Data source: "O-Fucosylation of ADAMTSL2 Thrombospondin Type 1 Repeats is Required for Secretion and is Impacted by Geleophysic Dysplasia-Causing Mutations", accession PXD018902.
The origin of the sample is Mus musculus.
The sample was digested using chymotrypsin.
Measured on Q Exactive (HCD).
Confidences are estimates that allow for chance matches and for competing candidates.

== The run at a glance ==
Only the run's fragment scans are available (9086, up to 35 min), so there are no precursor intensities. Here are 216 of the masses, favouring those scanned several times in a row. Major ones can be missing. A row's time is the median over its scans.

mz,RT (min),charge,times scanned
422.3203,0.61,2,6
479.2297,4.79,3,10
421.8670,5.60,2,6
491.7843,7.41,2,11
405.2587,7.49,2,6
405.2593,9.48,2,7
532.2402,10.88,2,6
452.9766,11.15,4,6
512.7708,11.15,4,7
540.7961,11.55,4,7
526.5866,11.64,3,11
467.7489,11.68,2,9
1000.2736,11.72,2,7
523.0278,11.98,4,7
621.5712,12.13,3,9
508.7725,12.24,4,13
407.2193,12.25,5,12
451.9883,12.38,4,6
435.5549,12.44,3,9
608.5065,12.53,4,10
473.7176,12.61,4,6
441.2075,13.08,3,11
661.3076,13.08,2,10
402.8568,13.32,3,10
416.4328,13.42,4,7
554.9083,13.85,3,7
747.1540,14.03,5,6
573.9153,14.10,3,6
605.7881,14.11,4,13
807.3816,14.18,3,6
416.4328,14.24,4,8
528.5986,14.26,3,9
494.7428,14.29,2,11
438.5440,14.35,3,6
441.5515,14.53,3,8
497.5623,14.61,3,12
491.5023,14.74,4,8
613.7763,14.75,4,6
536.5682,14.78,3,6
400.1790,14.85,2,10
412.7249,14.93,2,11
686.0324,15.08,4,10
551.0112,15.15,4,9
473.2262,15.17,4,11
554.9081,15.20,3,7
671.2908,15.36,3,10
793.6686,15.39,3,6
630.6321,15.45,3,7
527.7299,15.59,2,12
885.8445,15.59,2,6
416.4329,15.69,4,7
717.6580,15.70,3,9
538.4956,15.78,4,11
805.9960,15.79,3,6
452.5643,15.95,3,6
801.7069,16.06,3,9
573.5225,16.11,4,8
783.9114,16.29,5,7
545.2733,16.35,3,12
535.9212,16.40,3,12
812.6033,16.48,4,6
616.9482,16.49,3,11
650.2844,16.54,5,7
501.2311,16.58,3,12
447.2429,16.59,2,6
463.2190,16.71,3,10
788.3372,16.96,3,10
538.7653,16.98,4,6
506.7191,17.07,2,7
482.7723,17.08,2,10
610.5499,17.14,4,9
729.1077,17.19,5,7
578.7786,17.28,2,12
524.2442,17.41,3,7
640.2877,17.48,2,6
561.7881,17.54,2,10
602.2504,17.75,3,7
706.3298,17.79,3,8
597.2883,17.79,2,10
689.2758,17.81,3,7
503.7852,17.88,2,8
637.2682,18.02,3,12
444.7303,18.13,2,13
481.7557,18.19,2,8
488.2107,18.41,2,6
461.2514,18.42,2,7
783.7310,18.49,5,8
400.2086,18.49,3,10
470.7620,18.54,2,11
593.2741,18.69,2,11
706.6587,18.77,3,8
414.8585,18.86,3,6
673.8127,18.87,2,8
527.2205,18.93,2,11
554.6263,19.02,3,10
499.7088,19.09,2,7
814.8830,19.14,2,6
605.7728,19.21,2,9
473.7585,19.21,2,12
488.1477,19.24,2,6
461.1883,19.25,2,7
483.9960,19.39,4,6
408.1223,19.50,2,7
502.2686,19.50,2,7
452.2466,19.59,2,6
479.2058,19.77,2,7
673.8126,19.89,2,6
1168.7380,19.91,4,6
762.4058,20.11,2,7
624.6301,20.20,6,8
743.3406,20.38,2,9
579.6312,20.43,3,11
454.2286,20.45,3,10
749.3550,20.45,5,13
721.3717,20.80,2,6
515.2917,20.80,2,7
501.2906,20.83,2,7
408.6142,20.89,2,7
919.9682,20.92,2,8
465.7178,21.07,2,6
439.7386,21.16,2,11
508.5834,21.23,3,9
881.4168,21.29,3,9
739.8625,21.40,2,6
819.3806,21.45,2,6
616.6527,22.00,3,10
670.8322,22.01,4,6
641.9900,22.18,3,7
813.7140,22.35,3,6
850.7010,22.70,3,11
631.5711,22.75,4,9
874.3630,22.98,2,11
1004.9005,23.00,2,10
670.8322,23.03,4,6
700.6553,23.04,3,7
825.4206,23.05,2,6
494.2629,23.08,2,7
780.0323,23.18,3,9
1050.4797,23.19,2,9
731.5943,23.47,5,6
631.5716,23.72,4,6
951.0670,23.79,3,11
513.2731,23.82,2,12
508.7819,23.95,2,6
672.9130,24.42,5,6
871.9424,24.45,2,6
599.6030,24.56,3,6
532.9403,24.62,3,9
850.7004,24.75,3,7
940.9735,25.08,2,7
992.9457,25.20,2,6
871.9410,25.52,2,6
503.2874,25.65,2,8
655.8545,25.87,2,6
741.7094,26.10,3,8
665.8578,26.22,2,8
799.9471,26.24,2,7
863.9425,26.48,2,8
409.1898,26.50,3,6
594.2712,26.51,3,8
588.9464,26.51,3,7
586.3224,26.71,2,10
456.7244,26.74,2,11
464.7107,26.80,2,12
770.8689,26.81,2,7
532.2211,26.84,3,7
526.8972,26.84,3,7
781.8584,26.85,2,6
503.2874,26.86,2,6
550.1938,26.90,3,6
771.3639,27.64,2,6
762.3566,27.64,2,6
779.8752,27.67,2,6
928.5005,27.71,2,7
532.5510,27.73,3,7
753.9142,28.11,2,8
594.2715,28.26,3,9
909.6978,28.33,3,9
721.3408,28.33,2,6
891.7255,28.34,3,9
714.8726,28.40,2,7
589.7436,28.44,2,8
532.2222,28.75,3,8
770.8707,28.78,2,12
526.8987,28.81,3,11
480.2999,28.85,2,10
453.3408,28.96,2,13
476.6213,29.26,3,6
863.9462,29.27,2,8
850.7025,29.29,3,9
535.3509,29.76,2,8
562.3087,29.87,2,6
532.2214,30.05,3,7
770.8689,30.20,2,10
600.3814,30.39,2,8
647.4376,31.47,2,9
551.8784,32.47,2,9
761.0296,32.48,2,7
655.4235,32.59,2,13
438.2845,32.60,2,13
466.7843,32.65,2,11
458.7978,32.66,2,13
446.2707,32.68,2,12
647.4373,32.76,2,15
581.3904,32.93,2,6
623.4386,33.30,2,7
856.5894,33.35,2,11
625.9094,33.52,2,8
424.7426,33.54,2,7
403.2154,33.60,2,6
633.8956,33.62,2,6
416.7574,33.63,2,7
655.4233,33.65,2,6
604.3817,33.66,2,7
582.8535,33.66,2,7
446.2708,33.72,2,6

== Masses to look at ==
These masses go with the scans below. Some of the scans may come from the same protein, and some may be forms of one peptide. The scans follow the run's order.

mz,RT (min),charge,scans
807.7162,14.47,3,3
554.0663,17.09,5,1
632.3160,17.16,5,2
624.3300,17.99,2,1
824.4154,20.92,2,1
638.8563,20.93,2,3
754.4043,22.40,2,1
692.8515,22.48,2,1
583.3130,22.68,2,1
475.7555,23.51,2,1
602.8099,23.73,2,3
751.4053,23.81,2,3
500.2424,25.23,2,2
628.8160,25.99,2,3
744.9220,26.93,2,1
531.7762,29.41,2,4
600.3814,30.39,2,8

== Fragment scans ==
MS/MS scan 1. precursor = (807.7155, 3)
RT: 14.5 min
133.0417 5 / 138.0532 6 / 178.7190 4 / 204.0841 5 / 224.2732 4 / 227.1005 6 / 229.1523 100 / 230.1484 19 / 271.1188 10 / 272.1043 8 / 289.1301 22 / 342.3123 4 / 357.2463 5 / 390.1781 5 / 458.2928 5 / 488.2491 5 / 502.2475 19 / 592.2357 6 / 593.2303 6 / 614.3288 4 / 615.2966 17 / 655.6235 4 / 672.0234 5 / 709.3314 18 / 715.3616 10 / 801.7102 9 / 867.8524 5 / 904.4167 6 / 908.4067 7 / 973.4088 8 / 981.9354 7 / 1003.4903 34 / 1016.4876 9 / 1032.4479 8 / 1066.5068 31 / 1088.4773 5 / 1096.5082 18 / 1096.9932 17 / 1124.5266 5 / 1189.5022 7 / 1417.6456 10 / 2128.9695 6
Peak annotations: -
Best match: not identified

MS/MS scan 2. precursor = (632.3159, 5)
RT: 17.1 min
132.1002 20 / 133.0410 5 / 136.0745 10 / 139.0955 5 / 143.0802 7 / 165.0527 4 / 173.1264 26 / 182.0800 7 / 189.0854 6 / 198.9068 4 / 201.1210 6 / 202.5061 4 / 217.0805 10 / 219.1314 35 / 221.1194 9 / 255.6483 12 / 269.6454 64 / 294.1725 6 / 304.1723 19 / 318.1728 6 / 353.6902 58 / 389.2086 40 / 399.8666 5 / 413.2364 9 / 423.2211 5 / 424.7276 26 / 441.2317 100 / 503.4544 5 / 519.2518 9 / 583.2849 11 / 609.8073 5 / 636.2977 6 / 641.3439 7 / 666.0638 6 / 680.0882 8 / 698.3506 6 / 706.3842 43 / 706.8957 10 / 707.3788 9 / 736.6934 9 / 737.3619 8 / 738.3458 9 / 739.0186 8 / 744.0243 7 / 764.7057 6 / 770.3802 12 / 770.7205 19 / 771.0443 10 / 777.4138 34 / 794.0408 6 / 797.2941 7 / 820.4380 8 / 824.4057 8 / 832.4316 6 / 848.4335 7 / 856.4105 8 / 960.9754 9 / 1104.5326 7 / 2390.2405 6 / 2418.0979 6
Peak annotations:
132.1002	y1 +L
219.1314	y2 +S
832.4316	y16^2+
960.9754	y19^2+ +ADA
698.3506	y21^3+ +TA
1104.5326	y22^2+ +D
736.6934	y22^3+
770.3802	y23^3+ +T
794.0408	y24^3+ +A
441.2317	b3 +RHF
221.1194	b3^2+
269.6454	b4^2+ +P
318.1728	b5^2+ +P
706.3842	b6 +A
353.6902	b6^2+
777.4138	b7 +A
389.2086	b7^2+
848.4335	b8 +A
424.7276	b8^2+
583.2849	b11^2+ +TDT
201.1210	y2-18
423.2211	b3-18
609.8073	b12-18^2+
738.3458	b15-18^2+
413.2364	a3
143.0802	int. AA
189.0854	int. TD-28
217.0805	int. TD
770.7205	y23^3+ iso1
Best match: RHFPPAAATDTAADAHDPARPGAKVSESLSL isolated at M+1
Confidence: 0.90
From: Alpha-2-macroglobulin (A2M, Q7SIH1, Bos taurus), a common contaminant

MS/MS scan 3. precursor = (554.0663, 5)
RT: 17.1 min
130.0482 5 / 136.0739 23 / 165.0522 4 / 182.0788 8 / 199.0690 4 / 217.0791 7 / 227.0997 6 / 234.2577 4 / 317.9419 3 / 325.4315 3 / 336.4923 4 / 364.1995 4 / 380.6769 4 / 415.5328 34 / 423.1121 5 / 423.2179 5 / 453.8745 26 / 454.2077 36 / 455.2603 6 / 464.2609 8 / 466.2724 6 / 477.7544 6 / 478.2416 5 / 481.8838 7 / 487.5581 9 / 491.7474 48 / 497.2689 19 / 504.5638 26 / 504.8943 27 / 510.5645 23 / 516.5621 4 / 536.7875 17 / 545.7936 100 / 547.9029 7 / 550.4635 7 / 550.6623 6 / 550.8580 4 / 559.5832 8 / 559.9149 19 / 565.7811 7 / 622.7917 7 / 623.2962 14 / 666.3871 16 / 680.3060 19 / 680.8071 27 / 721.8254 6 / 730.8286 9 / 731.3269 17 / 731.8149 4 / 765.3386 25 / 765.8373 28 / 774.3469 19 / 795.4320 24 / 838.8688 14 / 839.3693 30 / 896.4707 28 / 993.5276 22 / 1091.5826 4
Peak annotations:
182.0788	y1 +Y
466.2724	y3 +RK
666.3871	y5 +TV
795.4320	y6 +E
896.4707	y7 +T
993.5276	y8 +P
497.2689	y8^2+
545.7936	y9^2+ +P
364.1995	y9^3+
423.2179	b7^2+
491.7474	b8^2+ +H
622.7917	b10^2+ +FD
415.5328	b10^3+
680.3060	b11^2+ +D
453.8745	b11^3+
730.8286	b12^2+ +T
487.5581	b12^3+
774.3469	b13^2+ +S
516.5621	b13^3+
838.8688	b14^2+ +E
559.5832	b14^3+
536.7875	y9-18^2+
721.8254	b12-18^2+
765.3386	b13-18^2+
765.8373	b13-17^2+
550.4635	parent-18^5+
550.6623	parent-17^5+
199.0690	int. DT-18
217.0791	int. DT
227.0997	int. EP
136.0739	imm Y
454.2077	b11^3+ iso1
550.8580	parent-17^5+ iso1
680.8071	b11^2+ iso1
Best match: GRNRDFVHFDDTSEPPTETVRKY
Confidence: 0.99
From: Alpha-2-macroglobulin (A2M, Q7SIH1, Bos taurus), a common contaminant

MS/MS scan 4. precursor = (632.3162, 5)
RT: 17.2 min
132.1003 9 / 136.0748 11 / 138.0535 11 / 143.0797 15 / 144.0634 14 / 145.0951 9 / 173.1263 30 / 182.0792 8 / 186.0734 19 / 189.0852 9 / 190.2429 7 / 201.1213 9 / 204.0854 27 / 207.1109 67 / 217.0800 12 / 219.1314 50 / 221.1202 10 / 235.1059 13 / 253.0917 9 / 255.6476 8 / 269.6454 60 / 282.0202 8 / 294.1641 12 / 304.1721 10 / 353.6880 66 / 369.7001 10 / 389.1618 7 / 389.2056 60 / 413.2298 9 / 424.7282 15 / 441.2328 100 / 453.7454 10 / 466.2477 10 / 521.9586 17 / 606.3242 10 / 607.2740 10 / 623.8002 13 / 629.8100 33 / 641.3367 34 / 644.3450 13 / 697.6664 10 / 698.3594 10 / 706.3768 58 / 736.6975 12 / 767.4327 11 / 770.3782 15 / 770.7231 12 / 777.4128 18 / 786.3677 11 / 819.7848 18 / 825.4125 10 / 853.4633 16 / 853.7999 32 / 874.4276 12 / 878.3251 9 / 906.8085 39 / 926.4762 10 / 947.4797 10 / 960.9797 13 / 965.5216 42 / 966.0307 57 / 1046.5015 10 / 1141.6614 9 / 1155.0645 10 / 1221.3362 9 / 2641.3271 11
Peak annotations:
132.1003	y1 +L
219.1314	y2 +S
960.9797	y19^2+
698.3594	y21^3+ +TA
736.6975	y22^3+ +D
1155.0645	y23^2+ +T
770.3782	y23^3+
294.1641	b2 +RH
441.2328	b3 +F
221.1202	b3^2+
269.6454	b4^2+ +P
706.3768	b6 +PA
353.6880	b6^2+
777.4128	b7 +A
389.2056	b7^2+
424.7282	b8^2+ +A
201.1213	y2-18
466.2477	b9-18^2+
1046.5015	b10-18
413.2298	a3
143.0797	int. AA
189.0852	int. TD-28
217.0800	int. TD
253.0917	int. HD
389.1618	int. ATDT
Best match: RHFPPAAATDTAADAHDPARPGAKVSESLSL isolated at M+1
Confidence: 0.90
From: Alpha-2-macroglobulin (A2M, Q7SIH1, Bos taurus), a common contaminant

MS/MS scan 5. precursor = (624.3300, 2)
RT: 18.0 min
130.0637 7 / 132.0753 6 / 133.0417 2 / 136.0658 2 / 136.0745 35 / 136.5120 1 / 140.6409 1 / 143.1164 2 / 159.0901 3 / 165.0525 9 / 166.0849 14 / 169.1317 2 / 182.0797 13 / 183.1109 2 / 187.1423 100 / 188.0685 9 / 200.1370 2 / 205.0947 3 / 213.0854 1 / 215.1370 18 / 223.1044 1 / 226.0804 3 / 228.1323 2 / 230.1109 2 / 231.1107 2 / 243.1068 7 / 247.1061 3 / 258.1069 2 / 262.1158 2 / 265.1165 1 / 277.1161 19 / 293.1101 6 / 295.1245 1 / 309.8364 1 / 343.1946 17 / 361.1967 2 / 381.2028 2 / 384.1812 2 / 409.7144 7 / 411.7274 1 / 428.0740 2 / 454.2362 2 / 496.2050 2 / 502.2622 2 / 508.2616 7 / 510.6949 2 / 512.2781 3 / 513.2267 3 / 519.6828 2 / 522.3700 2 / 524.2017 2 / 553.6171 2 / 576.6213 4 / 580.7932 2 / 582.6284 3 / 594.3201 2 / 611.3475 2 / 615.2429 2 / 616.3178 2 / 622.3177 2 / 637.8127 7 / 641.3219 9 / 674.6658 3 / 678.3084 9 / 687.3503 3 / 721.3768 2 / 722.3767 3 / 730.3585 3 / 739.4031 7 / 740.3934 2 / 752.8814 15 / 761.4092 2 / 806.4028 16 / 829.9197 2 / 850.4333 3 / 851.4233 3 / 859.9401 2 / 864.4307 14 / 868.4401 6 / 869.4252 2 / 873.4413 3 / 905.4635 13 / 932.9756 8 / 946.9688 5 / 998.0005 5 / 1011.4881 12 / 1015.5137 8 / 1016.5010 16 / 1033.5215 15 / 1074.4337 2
Peak annotations:
166.0849	y1 +F
295.1245	y2 +E
678.3084	y6
806.4028	y7 +K
905.4635	y8 +V
1033.5215	y9 +Q
215.1370	b2 +TI
343.1946	b3 +Q
277.1161	y2-18
1015.5137	y9-18
1016.5010	y9-17
508.2616	y9-18^2+
187.1423	a2
200.1370	int. QV-28
228.1323	int. QV
230.1109	int. TQ
258.1069	int. QE
384.1812	int. GPTQ
Best match: TIQVKGPTQEF
Confidence: 0.99
From: Alpha-2-macroglobulin (A2M, Q7SIH1, Bos taurus), a common contaminant

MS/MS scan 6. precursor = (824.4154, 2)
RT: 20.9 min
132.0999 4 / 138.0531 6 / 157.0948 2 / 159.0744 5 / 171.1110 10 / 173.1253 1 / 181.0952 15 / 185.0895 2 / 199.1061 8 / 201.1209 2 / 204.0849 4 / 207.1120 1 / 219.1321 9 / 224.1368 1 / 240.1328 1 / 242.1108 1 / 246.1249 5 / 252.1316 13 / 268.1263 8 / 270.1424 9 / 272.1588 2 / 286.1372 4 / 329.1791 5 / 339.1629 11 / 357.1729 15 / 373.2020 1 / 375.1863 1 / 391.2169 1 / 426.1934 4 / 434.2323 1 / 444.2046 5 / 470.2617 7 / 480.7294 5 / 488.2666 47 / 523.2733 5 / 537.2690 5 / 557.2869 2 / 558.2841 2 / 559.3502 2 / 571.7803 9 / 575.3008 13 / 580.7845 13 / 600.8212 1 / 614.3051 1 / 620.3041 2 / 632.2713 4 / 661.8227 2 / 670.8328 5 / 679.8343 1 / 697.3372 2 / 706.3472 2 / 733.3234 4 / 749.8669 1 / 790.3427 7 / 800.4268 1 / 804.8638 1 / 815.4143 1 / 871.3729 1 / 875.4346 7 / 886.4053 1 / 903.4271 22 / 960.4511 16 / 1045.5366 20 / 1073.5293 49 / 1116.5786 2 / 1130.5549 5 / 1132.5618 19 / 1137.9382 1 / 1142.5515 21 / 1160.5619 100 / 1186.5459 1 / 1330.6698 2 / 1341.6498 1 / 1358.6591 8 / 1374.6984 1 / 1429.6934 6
Peak annotations:
132.0999	y1 +L
219.1321	y2 +S
391.2169	y4 +TA
488.2666	y5 +P
575.3008	y6 +S
1374.6984	y14
632.2713	b5
733.3234	b6 +T
790.3427	b7 +G
903.4271	b8 +L
960.4511	b9 +G
480.7294	b9^2+
1073.5293	b10 +L
537.2690	b10^2+
1160.5619	b11 +S
580.7845	b11^2+
1358.6591	b13 +PT
679.8343	b13^2+
1429.6934	b14 +A
201.1209	y2-18
272.1588	y3-18
373.2020	y4-18
470.2617	y5-18
557.2869	y6-18
886.4053	b8-17
1142.5515	b11-18
571.7803	b11-18^2+
620.3041	b12-18^2+
670.8328	b13-18^2+
706.3472	b14-18^2+
749.8669	b15-18^2+
246.1249	a2
875.4346	a8
1045.5366	a10
1132.5618	a11
1330.6698	a13
815.4143	parent-18^2+
157.0948	int. SP-28
159.0744	int. TG
171.1110	int. GL
181.0952	int. PT-18
185.0895	int. SP
199.1061	int. PT
252.1316	int. PTA-18
268.1263	int. SPT-18
270.1424	int. PTA
286.1372	int. SPT
329.1791	int. TGLG
357.1729	int. SPTA
Best match: C(cam)LSRDTGLGLSPTASL
Confidence: 0.99
From: Alpha-2-macroglobulin (A2M, Q7SIH1, Bos taurus), a common contaminant

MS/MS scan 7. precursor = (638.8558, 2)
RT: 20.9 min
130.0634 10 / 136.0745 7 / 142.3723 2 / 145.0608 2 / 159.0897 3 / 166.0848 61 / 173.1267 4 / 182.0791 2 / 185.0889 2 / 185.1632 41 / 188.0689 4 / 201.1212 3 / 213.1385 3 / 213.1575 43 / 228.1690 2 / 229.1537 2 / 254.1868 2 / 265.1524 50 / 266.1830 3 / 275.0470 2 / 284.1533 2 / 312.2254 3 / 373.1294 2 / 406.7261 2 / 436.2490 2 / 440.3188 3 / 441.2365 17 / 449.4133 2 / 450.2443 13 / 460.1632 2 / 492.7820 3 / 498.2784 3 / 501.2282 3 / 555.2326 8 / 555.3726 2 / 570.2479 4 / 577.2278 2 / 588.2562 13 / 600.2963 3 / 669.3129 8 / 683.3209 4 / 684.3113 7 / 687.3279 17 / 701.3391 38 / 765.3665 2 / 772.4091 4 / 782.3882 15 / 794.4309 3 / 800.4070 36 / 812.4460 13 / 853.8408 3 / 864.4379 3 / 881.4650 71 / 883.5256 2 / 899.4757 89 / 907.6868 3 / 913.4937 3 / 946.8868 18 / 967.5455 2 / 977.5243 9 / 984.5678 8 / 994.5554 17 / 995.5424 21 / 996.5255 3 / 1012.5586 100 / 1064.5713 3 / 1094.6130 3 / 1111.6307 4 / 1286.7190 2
Peak annotations:
166.0848	y1 +F
265.1524	y2 +V
213.1575	b2 +VL
312.2254	b3 +V
440.3188	b4 +K
812.4460	b7 +NEE
406.7261	b7^2+
899.4757	b8 +S
450.2443	b8^2+
1012.5586	b9 +L
1111.6307	b10 +V
794.4309	b7-18
881.4650	b8-18
441.2365	b8-18^2+
994.5554	b9-18
185.1632	a2
984.5678	a9
173.1267	int. SL-28
201.1212	int. SL
228.1690	int. VK
373.1294	int. NEE
460.1632	int. NEES
501.2282	int. KNEE
Best match: VLVKNEESLVF
Confidence: 0.99
From: Alpha-2-macroglobulin (A2M, Q7SIH1, Bos taurus), a common contaminant

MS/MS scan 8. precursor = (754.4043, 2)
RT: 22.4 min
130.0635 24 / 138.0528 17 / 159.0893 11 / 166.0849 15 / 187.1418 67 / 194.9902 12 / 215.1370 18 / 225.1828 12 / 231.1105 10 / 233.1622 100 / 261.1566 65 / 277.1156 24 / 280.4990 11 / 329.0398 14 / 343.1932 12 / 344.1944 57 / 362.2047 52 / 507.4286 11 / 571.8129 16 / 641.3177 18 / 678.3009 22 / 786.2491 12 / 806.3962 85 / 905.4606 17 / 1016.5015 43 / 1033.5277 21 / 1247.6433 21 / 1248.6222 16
Compared with scan 5, the neutral mass is about 260.15 Da heavier. The peaks in common include that scan's y1, y6, y7, y8 and y9.
Peak annotations:
166.0849	y1 +F
678.3009	y6
806.3962	y7 +K
905.4606	y8 +V
1033.5277	y9 +Q
1247.6433	y11 +TI
261.1566	b2 +FL
362.2047	b3 +T
277.1156	y2-18
1016.5015	y9-17
344.1944	b3-18
233.1622	a2
187.1418	int. LT-28
215.1370	int. LT
343.1932	int. TIQ
Best match: FLTIQVKGPTQEF
Confidence: 0.99
From: Alpha-2-macroglobulin (A2M, Q7SIH1, Bos taurus), a common contaminant

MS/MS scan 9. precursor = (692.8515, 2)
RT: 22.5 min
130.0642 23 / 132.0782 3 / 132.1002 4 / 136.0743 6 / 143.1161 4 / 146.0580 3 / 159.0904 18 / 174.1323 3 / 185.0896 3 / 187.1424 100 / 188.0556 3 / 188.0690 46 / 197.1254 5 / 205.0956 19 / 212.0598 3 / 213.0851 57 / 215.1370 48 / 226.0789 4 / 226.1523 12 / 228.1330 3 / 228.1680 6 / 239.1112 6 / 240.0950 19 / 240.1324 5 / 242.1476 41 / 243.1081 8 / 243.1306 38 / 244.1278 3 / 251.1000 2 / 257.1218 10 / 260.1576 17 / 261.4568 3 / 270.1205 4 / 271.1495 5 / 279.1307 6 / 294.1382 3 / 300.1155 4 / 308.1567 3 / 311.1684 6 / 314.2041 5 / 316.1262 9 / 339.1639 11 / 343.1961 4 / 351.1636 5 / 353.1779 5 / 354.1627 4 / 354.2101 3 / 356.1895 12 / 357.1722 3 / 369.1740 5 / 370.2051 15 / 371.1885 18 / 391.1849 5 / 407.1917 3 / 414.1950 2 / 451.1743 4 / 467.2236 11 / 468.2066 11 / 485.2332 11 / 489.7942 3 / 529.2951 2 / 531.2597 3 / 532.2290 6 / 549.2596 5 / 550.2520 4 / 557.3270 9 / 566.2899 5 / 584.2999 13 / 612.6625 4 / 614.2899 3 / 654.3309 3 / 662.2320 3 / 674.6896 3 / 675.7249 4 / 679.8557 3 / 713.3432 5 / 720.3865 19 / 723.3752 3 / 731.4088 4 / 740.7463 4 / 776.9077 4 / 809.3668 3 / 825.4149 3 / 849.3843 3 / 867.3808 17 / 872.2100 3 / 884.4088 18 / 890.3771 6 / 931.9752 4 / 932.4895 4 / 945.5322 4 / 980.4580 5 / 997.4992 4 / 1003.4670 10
Peak annotations:
132.1002	y1 +L
260.1576	y2 +Q
243.1081	b2 +QN
356.1895	b3 +L
485.2332	b4 +E
584.2999	b5 +V
713.3432	b6 +E
884.4088	b8 +NG
997.4992	b9 +L
242.1476	y2-18
243.1306	y2-17
370.2051	y3-18
371.1885	y3-17
226.0789	b2-17
339.1639	b3-17
467.2236	b4-18
468.2066	b4-17
566.2899	b5-18
809.3668	b7-18
867.3808	b8-17
980.4580	b9-17
357.1722	int. NLE
414.1950	int. ENGL
Best match: QNLEVENGLQQL
Confidence: 0.99
From: Alpha-2-macroglobulin (A2M, Q7SIH1, Bos taurus), a common contaminant

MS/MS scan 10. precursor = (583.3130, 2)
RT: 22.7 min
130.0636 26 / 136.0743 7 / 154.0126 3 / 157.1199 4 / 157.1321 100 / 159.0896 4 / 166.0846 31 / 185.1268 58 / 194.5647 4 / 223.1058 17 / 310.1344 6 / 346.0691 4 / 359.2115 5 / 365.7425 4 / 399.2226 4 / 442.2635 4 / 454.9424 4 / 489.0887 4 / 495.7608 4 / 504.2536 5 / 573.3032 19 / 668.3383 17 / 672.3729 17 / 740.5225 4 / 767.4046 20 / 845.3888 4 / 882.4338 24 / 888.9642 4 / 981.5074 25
Peak annotations:
166.0846	y1 +F
223.1058	y2 +G
310.1344	y3 +S
668.3383	y6 +KMV
767.4046	y7 +V
882.4338	y8 +D
981.5074	y9 +V
185.1268	b2 +AI
399.2226	b4 +VD
157.1321	a2
442.2635	int. VDVK
Best match: AIVDVKMVSGF
Confidence: 0.99
From: Alpha-2-macroglobulin (A2M, Q7SIH1, Bos taurus), a common contaminant

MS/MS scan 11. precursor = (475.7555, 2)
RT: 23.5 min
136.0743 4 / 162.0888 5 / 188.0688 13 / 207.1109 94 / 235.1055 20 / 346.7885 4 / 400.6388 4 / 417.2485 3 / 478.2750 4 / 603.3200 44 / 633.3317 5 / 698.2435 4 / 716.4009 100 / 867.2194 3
Peak annotations:
603.3200	y4
716.4009	y5 +I
235.1055	b2 +SF
633.3317	b5 +IER
207.1109	a2
Best match: SFIERLW
Confidence: 0.98
From: Inter-alpha-trypsin inhibitor heavy chain H4 (ITIH4, Q3T052, Bos taurus), a common contaminant

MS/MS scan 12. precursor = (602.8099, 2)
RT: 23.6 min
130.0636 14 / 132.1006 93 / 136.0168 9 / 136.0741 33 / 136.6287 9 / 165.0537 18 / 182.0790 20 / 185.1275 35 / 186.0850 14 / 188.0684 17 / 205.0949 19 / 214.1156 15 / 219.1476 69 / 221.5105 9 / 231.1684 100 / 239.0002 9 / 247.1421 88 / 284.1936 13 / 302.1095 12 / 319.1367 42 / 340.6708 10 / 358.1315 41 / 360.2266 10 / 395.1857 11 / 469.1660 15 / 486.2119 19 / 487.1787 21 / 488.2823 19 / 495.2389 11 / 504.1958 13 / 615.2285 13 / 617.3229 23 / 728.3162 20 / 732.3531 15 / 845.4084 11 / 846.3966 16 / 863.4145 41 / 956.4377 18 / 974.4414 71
Peak annotations:
132.1006	y1 +L
231.1684	y2 +V
845.4084	y9
247.1421	b2 +VF
360.2266	b3 +L
488.2823	b5 +GA
617.3229	b6 +E
732.3531	b7 +D
846.3966	b9 +GG
974.4414	b10 +Q
956.4377	b10-18
219.1476	a2
186.0850	int. GQ
358.1315	int. DGGQ
Best match: VFLGAEDGGQVL
Confidence: 0.99
From: Alpha-2-macroglobulin (A2M, Q7SIH1, Bos taurus), a common contaminant

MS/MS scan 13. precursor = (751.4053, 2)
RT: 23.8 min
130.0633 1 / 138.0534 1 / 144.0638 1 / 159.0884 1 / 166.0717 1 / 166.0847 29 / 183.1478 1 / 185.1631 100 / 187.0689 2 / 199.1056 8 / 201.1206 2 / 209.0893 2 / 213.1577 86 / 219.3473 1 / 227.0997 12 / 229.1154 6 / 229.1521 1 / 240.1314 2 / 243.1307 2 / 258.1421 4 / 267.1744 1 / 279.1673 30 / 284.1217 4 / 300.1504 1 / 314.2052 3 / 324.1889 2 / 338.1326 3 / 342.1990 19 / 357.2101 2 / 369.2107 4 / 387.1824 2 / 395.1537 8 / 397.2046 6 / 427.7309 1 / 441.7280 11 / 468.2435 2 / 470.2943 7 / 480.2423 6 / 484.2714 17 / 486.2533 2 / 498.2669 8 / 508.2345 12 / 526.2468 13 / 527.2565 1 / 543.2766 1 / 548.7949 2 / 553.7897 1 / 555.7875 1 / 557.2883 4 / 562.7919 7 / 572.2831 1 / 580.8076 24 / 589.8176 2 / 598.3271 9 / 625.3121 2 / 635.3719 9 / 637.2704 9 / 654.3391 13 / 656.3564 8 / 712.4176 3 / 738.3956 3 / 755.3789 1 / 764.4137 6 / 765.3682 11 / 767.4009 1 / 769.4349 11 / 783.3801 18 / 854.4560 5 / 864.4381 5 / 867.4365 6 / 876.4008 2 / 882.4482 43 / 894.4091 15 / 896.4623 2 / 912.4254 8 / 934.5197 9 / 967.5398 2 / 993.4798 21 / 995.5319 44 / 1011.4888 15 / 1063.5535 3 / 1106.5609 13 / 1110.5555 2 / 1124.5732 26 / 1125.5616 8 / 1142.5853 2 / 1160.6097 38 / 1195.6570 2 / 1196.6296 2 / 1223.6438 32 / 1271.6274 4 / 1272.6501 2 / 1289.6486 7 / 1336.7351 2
Peak annotations:
166.0847	y1 +F
279.1673	y2 +I
635.3719	y5 +KEV
764.4137	y6 +E
934.5197	y8 +GL
1063.5535	y9 +E
1160.6097	y10 +P
580.8076	y10^2+
1289.6486	y11 +E
213.1577	b2 +LV
342.1990	b3 +E
625.3121	b6 +PEG
738.3956	b7 +L
867.4365	b8 +E
995.5319	b9 +K
498.2669	b9^2+
1124.5732	b10 +E
562.7919	b10^2+
1223.6438	b11 +V
1336.7351	b12 +I
324.1889	b3-18
1106.5609	b10-18
553.7897	b10-18^2+
185.1631	a2
314.2052	a3
967.5398	a9
187.0689	int. EG
199.1056	int. EP-28
201.1206	int. VE-28
209.0893	int. EP-18
227.0997	int. EP
229.1154	int. VE
240.1314	int. EK-18
243.1307	int. LE
258.1421	int. EK
284.1217	int. PEG
300.1504	int. EGL
357.2101	int. KEV
387.1824	int. EKE
397.2046	int. PEGL
470.2943	int. KEVI
486.2533	int. EKEV
526.2468	int. PEGLE
654.3391	int. PEGLEK
Best match: LVEPEGLEKEVIF
Confidence: 0.99
From: Alpha-2-macroglobulin (A2M, Q7SIH1, Bos taurus), a common contaminant

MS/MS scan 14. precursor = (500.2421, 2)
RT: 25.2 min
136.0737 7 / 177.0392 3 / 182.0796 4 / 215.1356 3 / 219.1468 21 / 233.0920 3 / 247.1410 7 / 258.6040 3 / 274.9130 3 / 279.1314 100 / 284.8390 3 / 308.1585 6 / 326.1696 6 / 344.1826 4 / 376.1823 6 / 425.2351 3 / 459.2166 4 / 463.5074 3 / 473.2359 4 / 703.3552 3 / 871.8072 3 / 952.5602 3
Peak annotations:
182.0796	y1 +Y
279.1314	y2 +P
247.1410	b2 +FV
376.1823	b3 +E
703.3552	b6-18
219.1468	a2
326.1696	int. ELT-18
344.1826	int. ELT
136.0737	imm Y
Best match: FVELTMPY
Confidence: 0.95
From: Alpha-2-macroglobulin (A2M, Q7SIH1, Bos taurus), a common contaminant

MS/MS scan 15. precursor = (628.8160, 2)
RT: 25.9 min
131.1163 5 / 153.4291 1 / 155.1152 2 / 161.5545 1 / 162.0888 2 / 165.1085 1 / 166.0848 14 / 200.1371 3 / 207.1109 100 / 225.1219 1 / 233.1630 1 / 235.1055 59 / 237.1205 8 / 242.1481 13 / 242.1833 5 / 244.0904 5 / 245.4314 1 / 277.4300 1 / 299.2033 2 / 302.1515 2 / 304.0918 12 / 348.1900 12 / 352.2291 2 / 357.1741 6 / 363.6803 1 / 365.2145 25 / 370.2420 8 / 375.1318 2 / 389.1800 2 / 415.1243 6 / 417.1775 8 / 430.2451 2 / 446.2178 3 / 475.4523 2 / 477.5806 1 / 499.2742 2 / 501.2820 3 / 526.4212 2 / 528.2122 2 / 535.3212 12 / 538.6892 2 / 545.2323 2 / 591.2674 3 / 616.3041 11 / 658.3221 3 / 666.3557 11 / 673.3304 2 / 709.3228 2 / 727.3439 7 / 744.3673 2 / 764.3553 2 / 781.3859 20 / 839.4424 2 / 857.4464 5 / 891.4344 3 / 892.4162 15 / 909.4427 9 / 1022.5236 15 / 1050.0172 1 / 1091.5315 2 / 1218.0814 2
Peak annotations:
166.0848	y1 +F
237.1205	y2 +A
365.2145	y3 +K
535.3212	y5 +GL
666.3557	y6 +M
781.3859	y7 +D
909.4427	y8 +Q
1022.5236	y9 +L
235.1055	b2 +SF
348.1900	b3 +L
591.2674	b5 +QD
892.4162	b8 +MGL
764.3553	y7-17
891.4344	y8-18
446.2178	y8-18^2+
207.1109	a2
200.1371	int. KA
242.1481	int. LQ
242.1833	int. LK
244.0904	int. QD
299.2033	int. GLK
302.1515	int. MGL
304.0918	int. DMG
357.1741	int. LQD
370.2420	int. GLKA
375.1318	int. QDM
417.1775	int. DMGL
430.2451	int. MGLK
Best match: SFLQDMGLKAF
Confidence: 0.99
From: Alpha-2-macroglobulin (A2M, Q7SIH1, Bos taurus), a common contaminant

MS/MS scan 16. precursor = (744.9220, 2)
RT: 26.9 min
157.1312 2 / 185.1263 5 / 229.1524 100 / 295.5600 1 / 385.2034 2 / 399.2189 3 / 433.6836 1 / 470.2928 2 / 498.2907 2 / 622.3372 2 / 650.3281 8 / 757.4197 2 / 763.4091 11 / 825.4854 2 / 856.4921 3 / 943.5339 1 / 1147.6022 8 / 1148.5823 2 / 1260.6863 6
Peak annotations:
229.1524	y2 +PL
185.1263	b2 +AI
399.2189	b4 +VD
498.2907	b5 +V
757.4197	b7 +KM
856.4921	b8 +V
1147.6022	b11 +SGF
1260.6863	b12 +I
622.3372	b12-17^2+
157.1312	a2
470.2928	a5
Best match: AIVDVKMVSGFIPL
Confidence: 0.99
From: Alpha-2-macroglobulin (A2M, Q7SIH1, Bos taurus), a common contaminant

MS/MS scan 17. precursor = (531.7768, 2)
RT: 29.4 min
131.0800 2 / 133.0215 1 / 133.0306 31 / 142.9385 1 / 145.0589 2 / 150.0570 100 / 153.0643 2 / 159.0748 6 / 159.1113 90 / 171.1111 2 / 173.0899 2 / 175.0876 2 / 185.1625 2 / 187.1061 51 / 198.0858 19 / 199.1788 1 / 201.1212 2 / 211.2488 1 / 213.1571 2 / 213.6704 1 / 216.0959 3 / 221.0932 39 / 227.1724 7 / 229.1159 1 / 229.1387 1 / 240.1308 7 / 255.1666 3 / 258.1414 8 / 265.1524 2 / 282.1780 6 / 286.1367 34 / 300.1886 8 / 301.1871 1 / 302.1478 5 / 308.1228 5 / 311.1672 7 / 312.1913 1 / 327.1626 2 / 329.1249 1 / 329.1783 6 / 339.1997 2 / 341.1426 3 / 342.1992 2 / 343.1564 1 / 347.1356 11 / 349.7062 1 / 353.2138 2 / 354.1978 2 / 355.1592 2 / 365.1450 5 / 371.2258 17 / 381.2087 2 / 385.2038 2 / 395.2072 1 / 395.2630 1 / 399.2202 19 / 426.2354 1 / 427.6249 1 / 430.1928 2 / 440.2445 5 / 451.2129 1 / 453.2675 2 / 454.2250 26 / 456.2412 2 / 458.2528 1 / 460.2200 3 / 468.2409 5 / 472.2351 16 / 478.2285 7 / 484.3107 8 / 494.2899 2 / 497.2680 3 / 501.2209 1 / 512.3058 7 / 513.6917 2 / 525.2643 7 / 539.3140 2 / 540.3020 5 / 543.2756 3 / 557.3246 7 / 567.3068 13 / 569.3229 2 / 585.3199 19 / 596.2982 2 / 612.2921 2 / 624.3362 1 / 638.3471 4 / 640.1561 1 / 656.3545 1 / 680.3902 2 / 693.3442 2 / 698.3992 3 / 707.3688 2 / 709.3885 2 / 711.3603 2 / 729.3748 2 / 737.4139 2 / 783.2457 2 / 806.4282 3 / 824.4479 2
Peak annotations:
150.0570	y1 +M
221.0932	y2 +A
308.1228	y3 +S
365.1450	y4 +G
478.2285	y5 +L
187.1061	b2 +SV
300.1886	b3 +L
472.2351	b5 +GD
585.3199	b6 +I
698.3992	b7 +L
347.1356	y4-18
460.2200	y5-18
282.1780	b3-18
339.1997	b4-18
454.2250	b5-18
567.3068	b6-18
680.3902	b7-18
737.4139	b8-18
824.4479	b9-18
159.1113	a2
557.3246	a6
131.0800	int. SA-28
145.0589	int. GS
159.0748	int. SA
171.1111	int. LG
185.1625	int. VL-28
198.0858	int. GSA-18
199.1788	int. IL-28
201.1212	int. DI-28
213.1571	int. VL
216.0959	int. GSA
227.1724	int. IL
229.1159	int. DI
240.1308	int. LGS-18
258.1414	int. LGS
286.1367	int. LGD
329.1783	int. LGSA
342.1992	int. DIL
371.2258	int. ILGS
385.2038	int. VLGD
399.2202	int. LGDI
Best match: SVLGDILGSAM
Confidence: 0.90
From: Alpha-2-macroglobulin (A2M, Q7SIH1, Bos taurus), a common contaminant

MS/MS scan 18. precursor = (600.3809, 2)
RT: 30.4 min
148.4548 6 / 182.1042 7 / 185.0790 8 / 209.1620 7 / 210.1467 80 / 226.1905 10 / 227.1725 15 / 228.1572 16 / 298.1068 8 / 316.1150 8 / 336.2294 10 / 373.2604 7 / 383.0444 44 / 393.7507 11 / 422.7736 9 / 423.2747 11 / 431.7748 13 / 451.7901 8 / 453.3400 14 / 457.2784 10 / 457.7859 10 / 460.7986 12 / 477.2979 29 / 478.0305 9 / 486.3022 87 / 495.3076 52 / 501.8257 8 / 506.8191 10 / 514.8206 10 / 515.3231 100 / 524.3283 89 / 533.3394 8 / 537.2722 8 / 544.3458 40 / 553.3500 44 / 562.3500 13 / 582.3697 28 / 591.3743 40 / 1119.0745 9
Peak annotations: -
Best match: no confident match

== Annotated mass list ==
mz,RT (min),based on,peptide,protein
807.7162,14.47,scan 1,unknown,-
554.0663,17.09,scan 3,GRNRDFVHFDDTSEPPTETVRKY,"A2M of Bos taurus, a contaminant"
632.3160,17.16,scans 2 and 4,RHFPPAAATDTAADAHDPARPGAKVSESLSL isolated at M+1,"A2M of Bos taurus, a contaminant"
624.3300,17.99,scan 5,TIQVKGPTQEF,"A2M of Bos taurus, a contaminant"
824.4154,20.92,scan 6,C(cam)LSRDTGLGLSPTASL,"A2M of Bos taurus, a contaminant"
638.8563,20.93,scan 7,VLVKNEESLVF,"A2M of Bos taurus, a contaminant"
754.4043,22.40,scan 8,FLTIQVKGPTQEF,"A2M of Bos taurus, a contaminant"
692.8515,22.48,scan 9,QNLEVENGLQQL,"A2M of Bos taurus, a contaminant"
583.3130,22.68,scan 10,AIVDVKMVSGF,"A2M of Bos taurus, a contaminant"
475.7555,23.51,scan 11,SFIERLW,"ITIH4 of Bos taurus, a contaminant"
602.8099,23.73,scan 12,VFLGAEDGGQVL,"A2M of Bos taurus, a contaminant"
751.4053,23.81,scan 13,LVEPEGLEKEVIF,"A2M of Bos taurus, a contaminant"
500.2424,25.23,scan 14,FVELTMPY,"A2M of Bos taurus, a contaminant"
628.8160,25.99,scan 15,SFLQDMGLKAF,"A2M of Bos taurus, a contaminant"
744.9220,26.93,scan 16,AIVDVKMVSGFIPL,"A2M of Bos taurus, a contaminant"
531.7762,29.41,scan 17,SVLGDILGSAM,"A2M of Bos taurus, a contaminant"
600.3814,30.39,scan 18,unknown,-

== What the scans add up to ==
- Scans 2, 3, 4, 5, 6, 7, 8, 9, 10, 12, 13, 14, 15, 16 and 17: 14 peptides of Alpha-2-macroglobulin (A2M, Q7SIH1, Bos taurus), a common contaminant. These scans cover residues 102-114, 120-130, 179-190, 670-680, 714-736, 773-788, 795-802, 905-917, 928-970, 986-996 and 1416-1429 of its 1510 residues.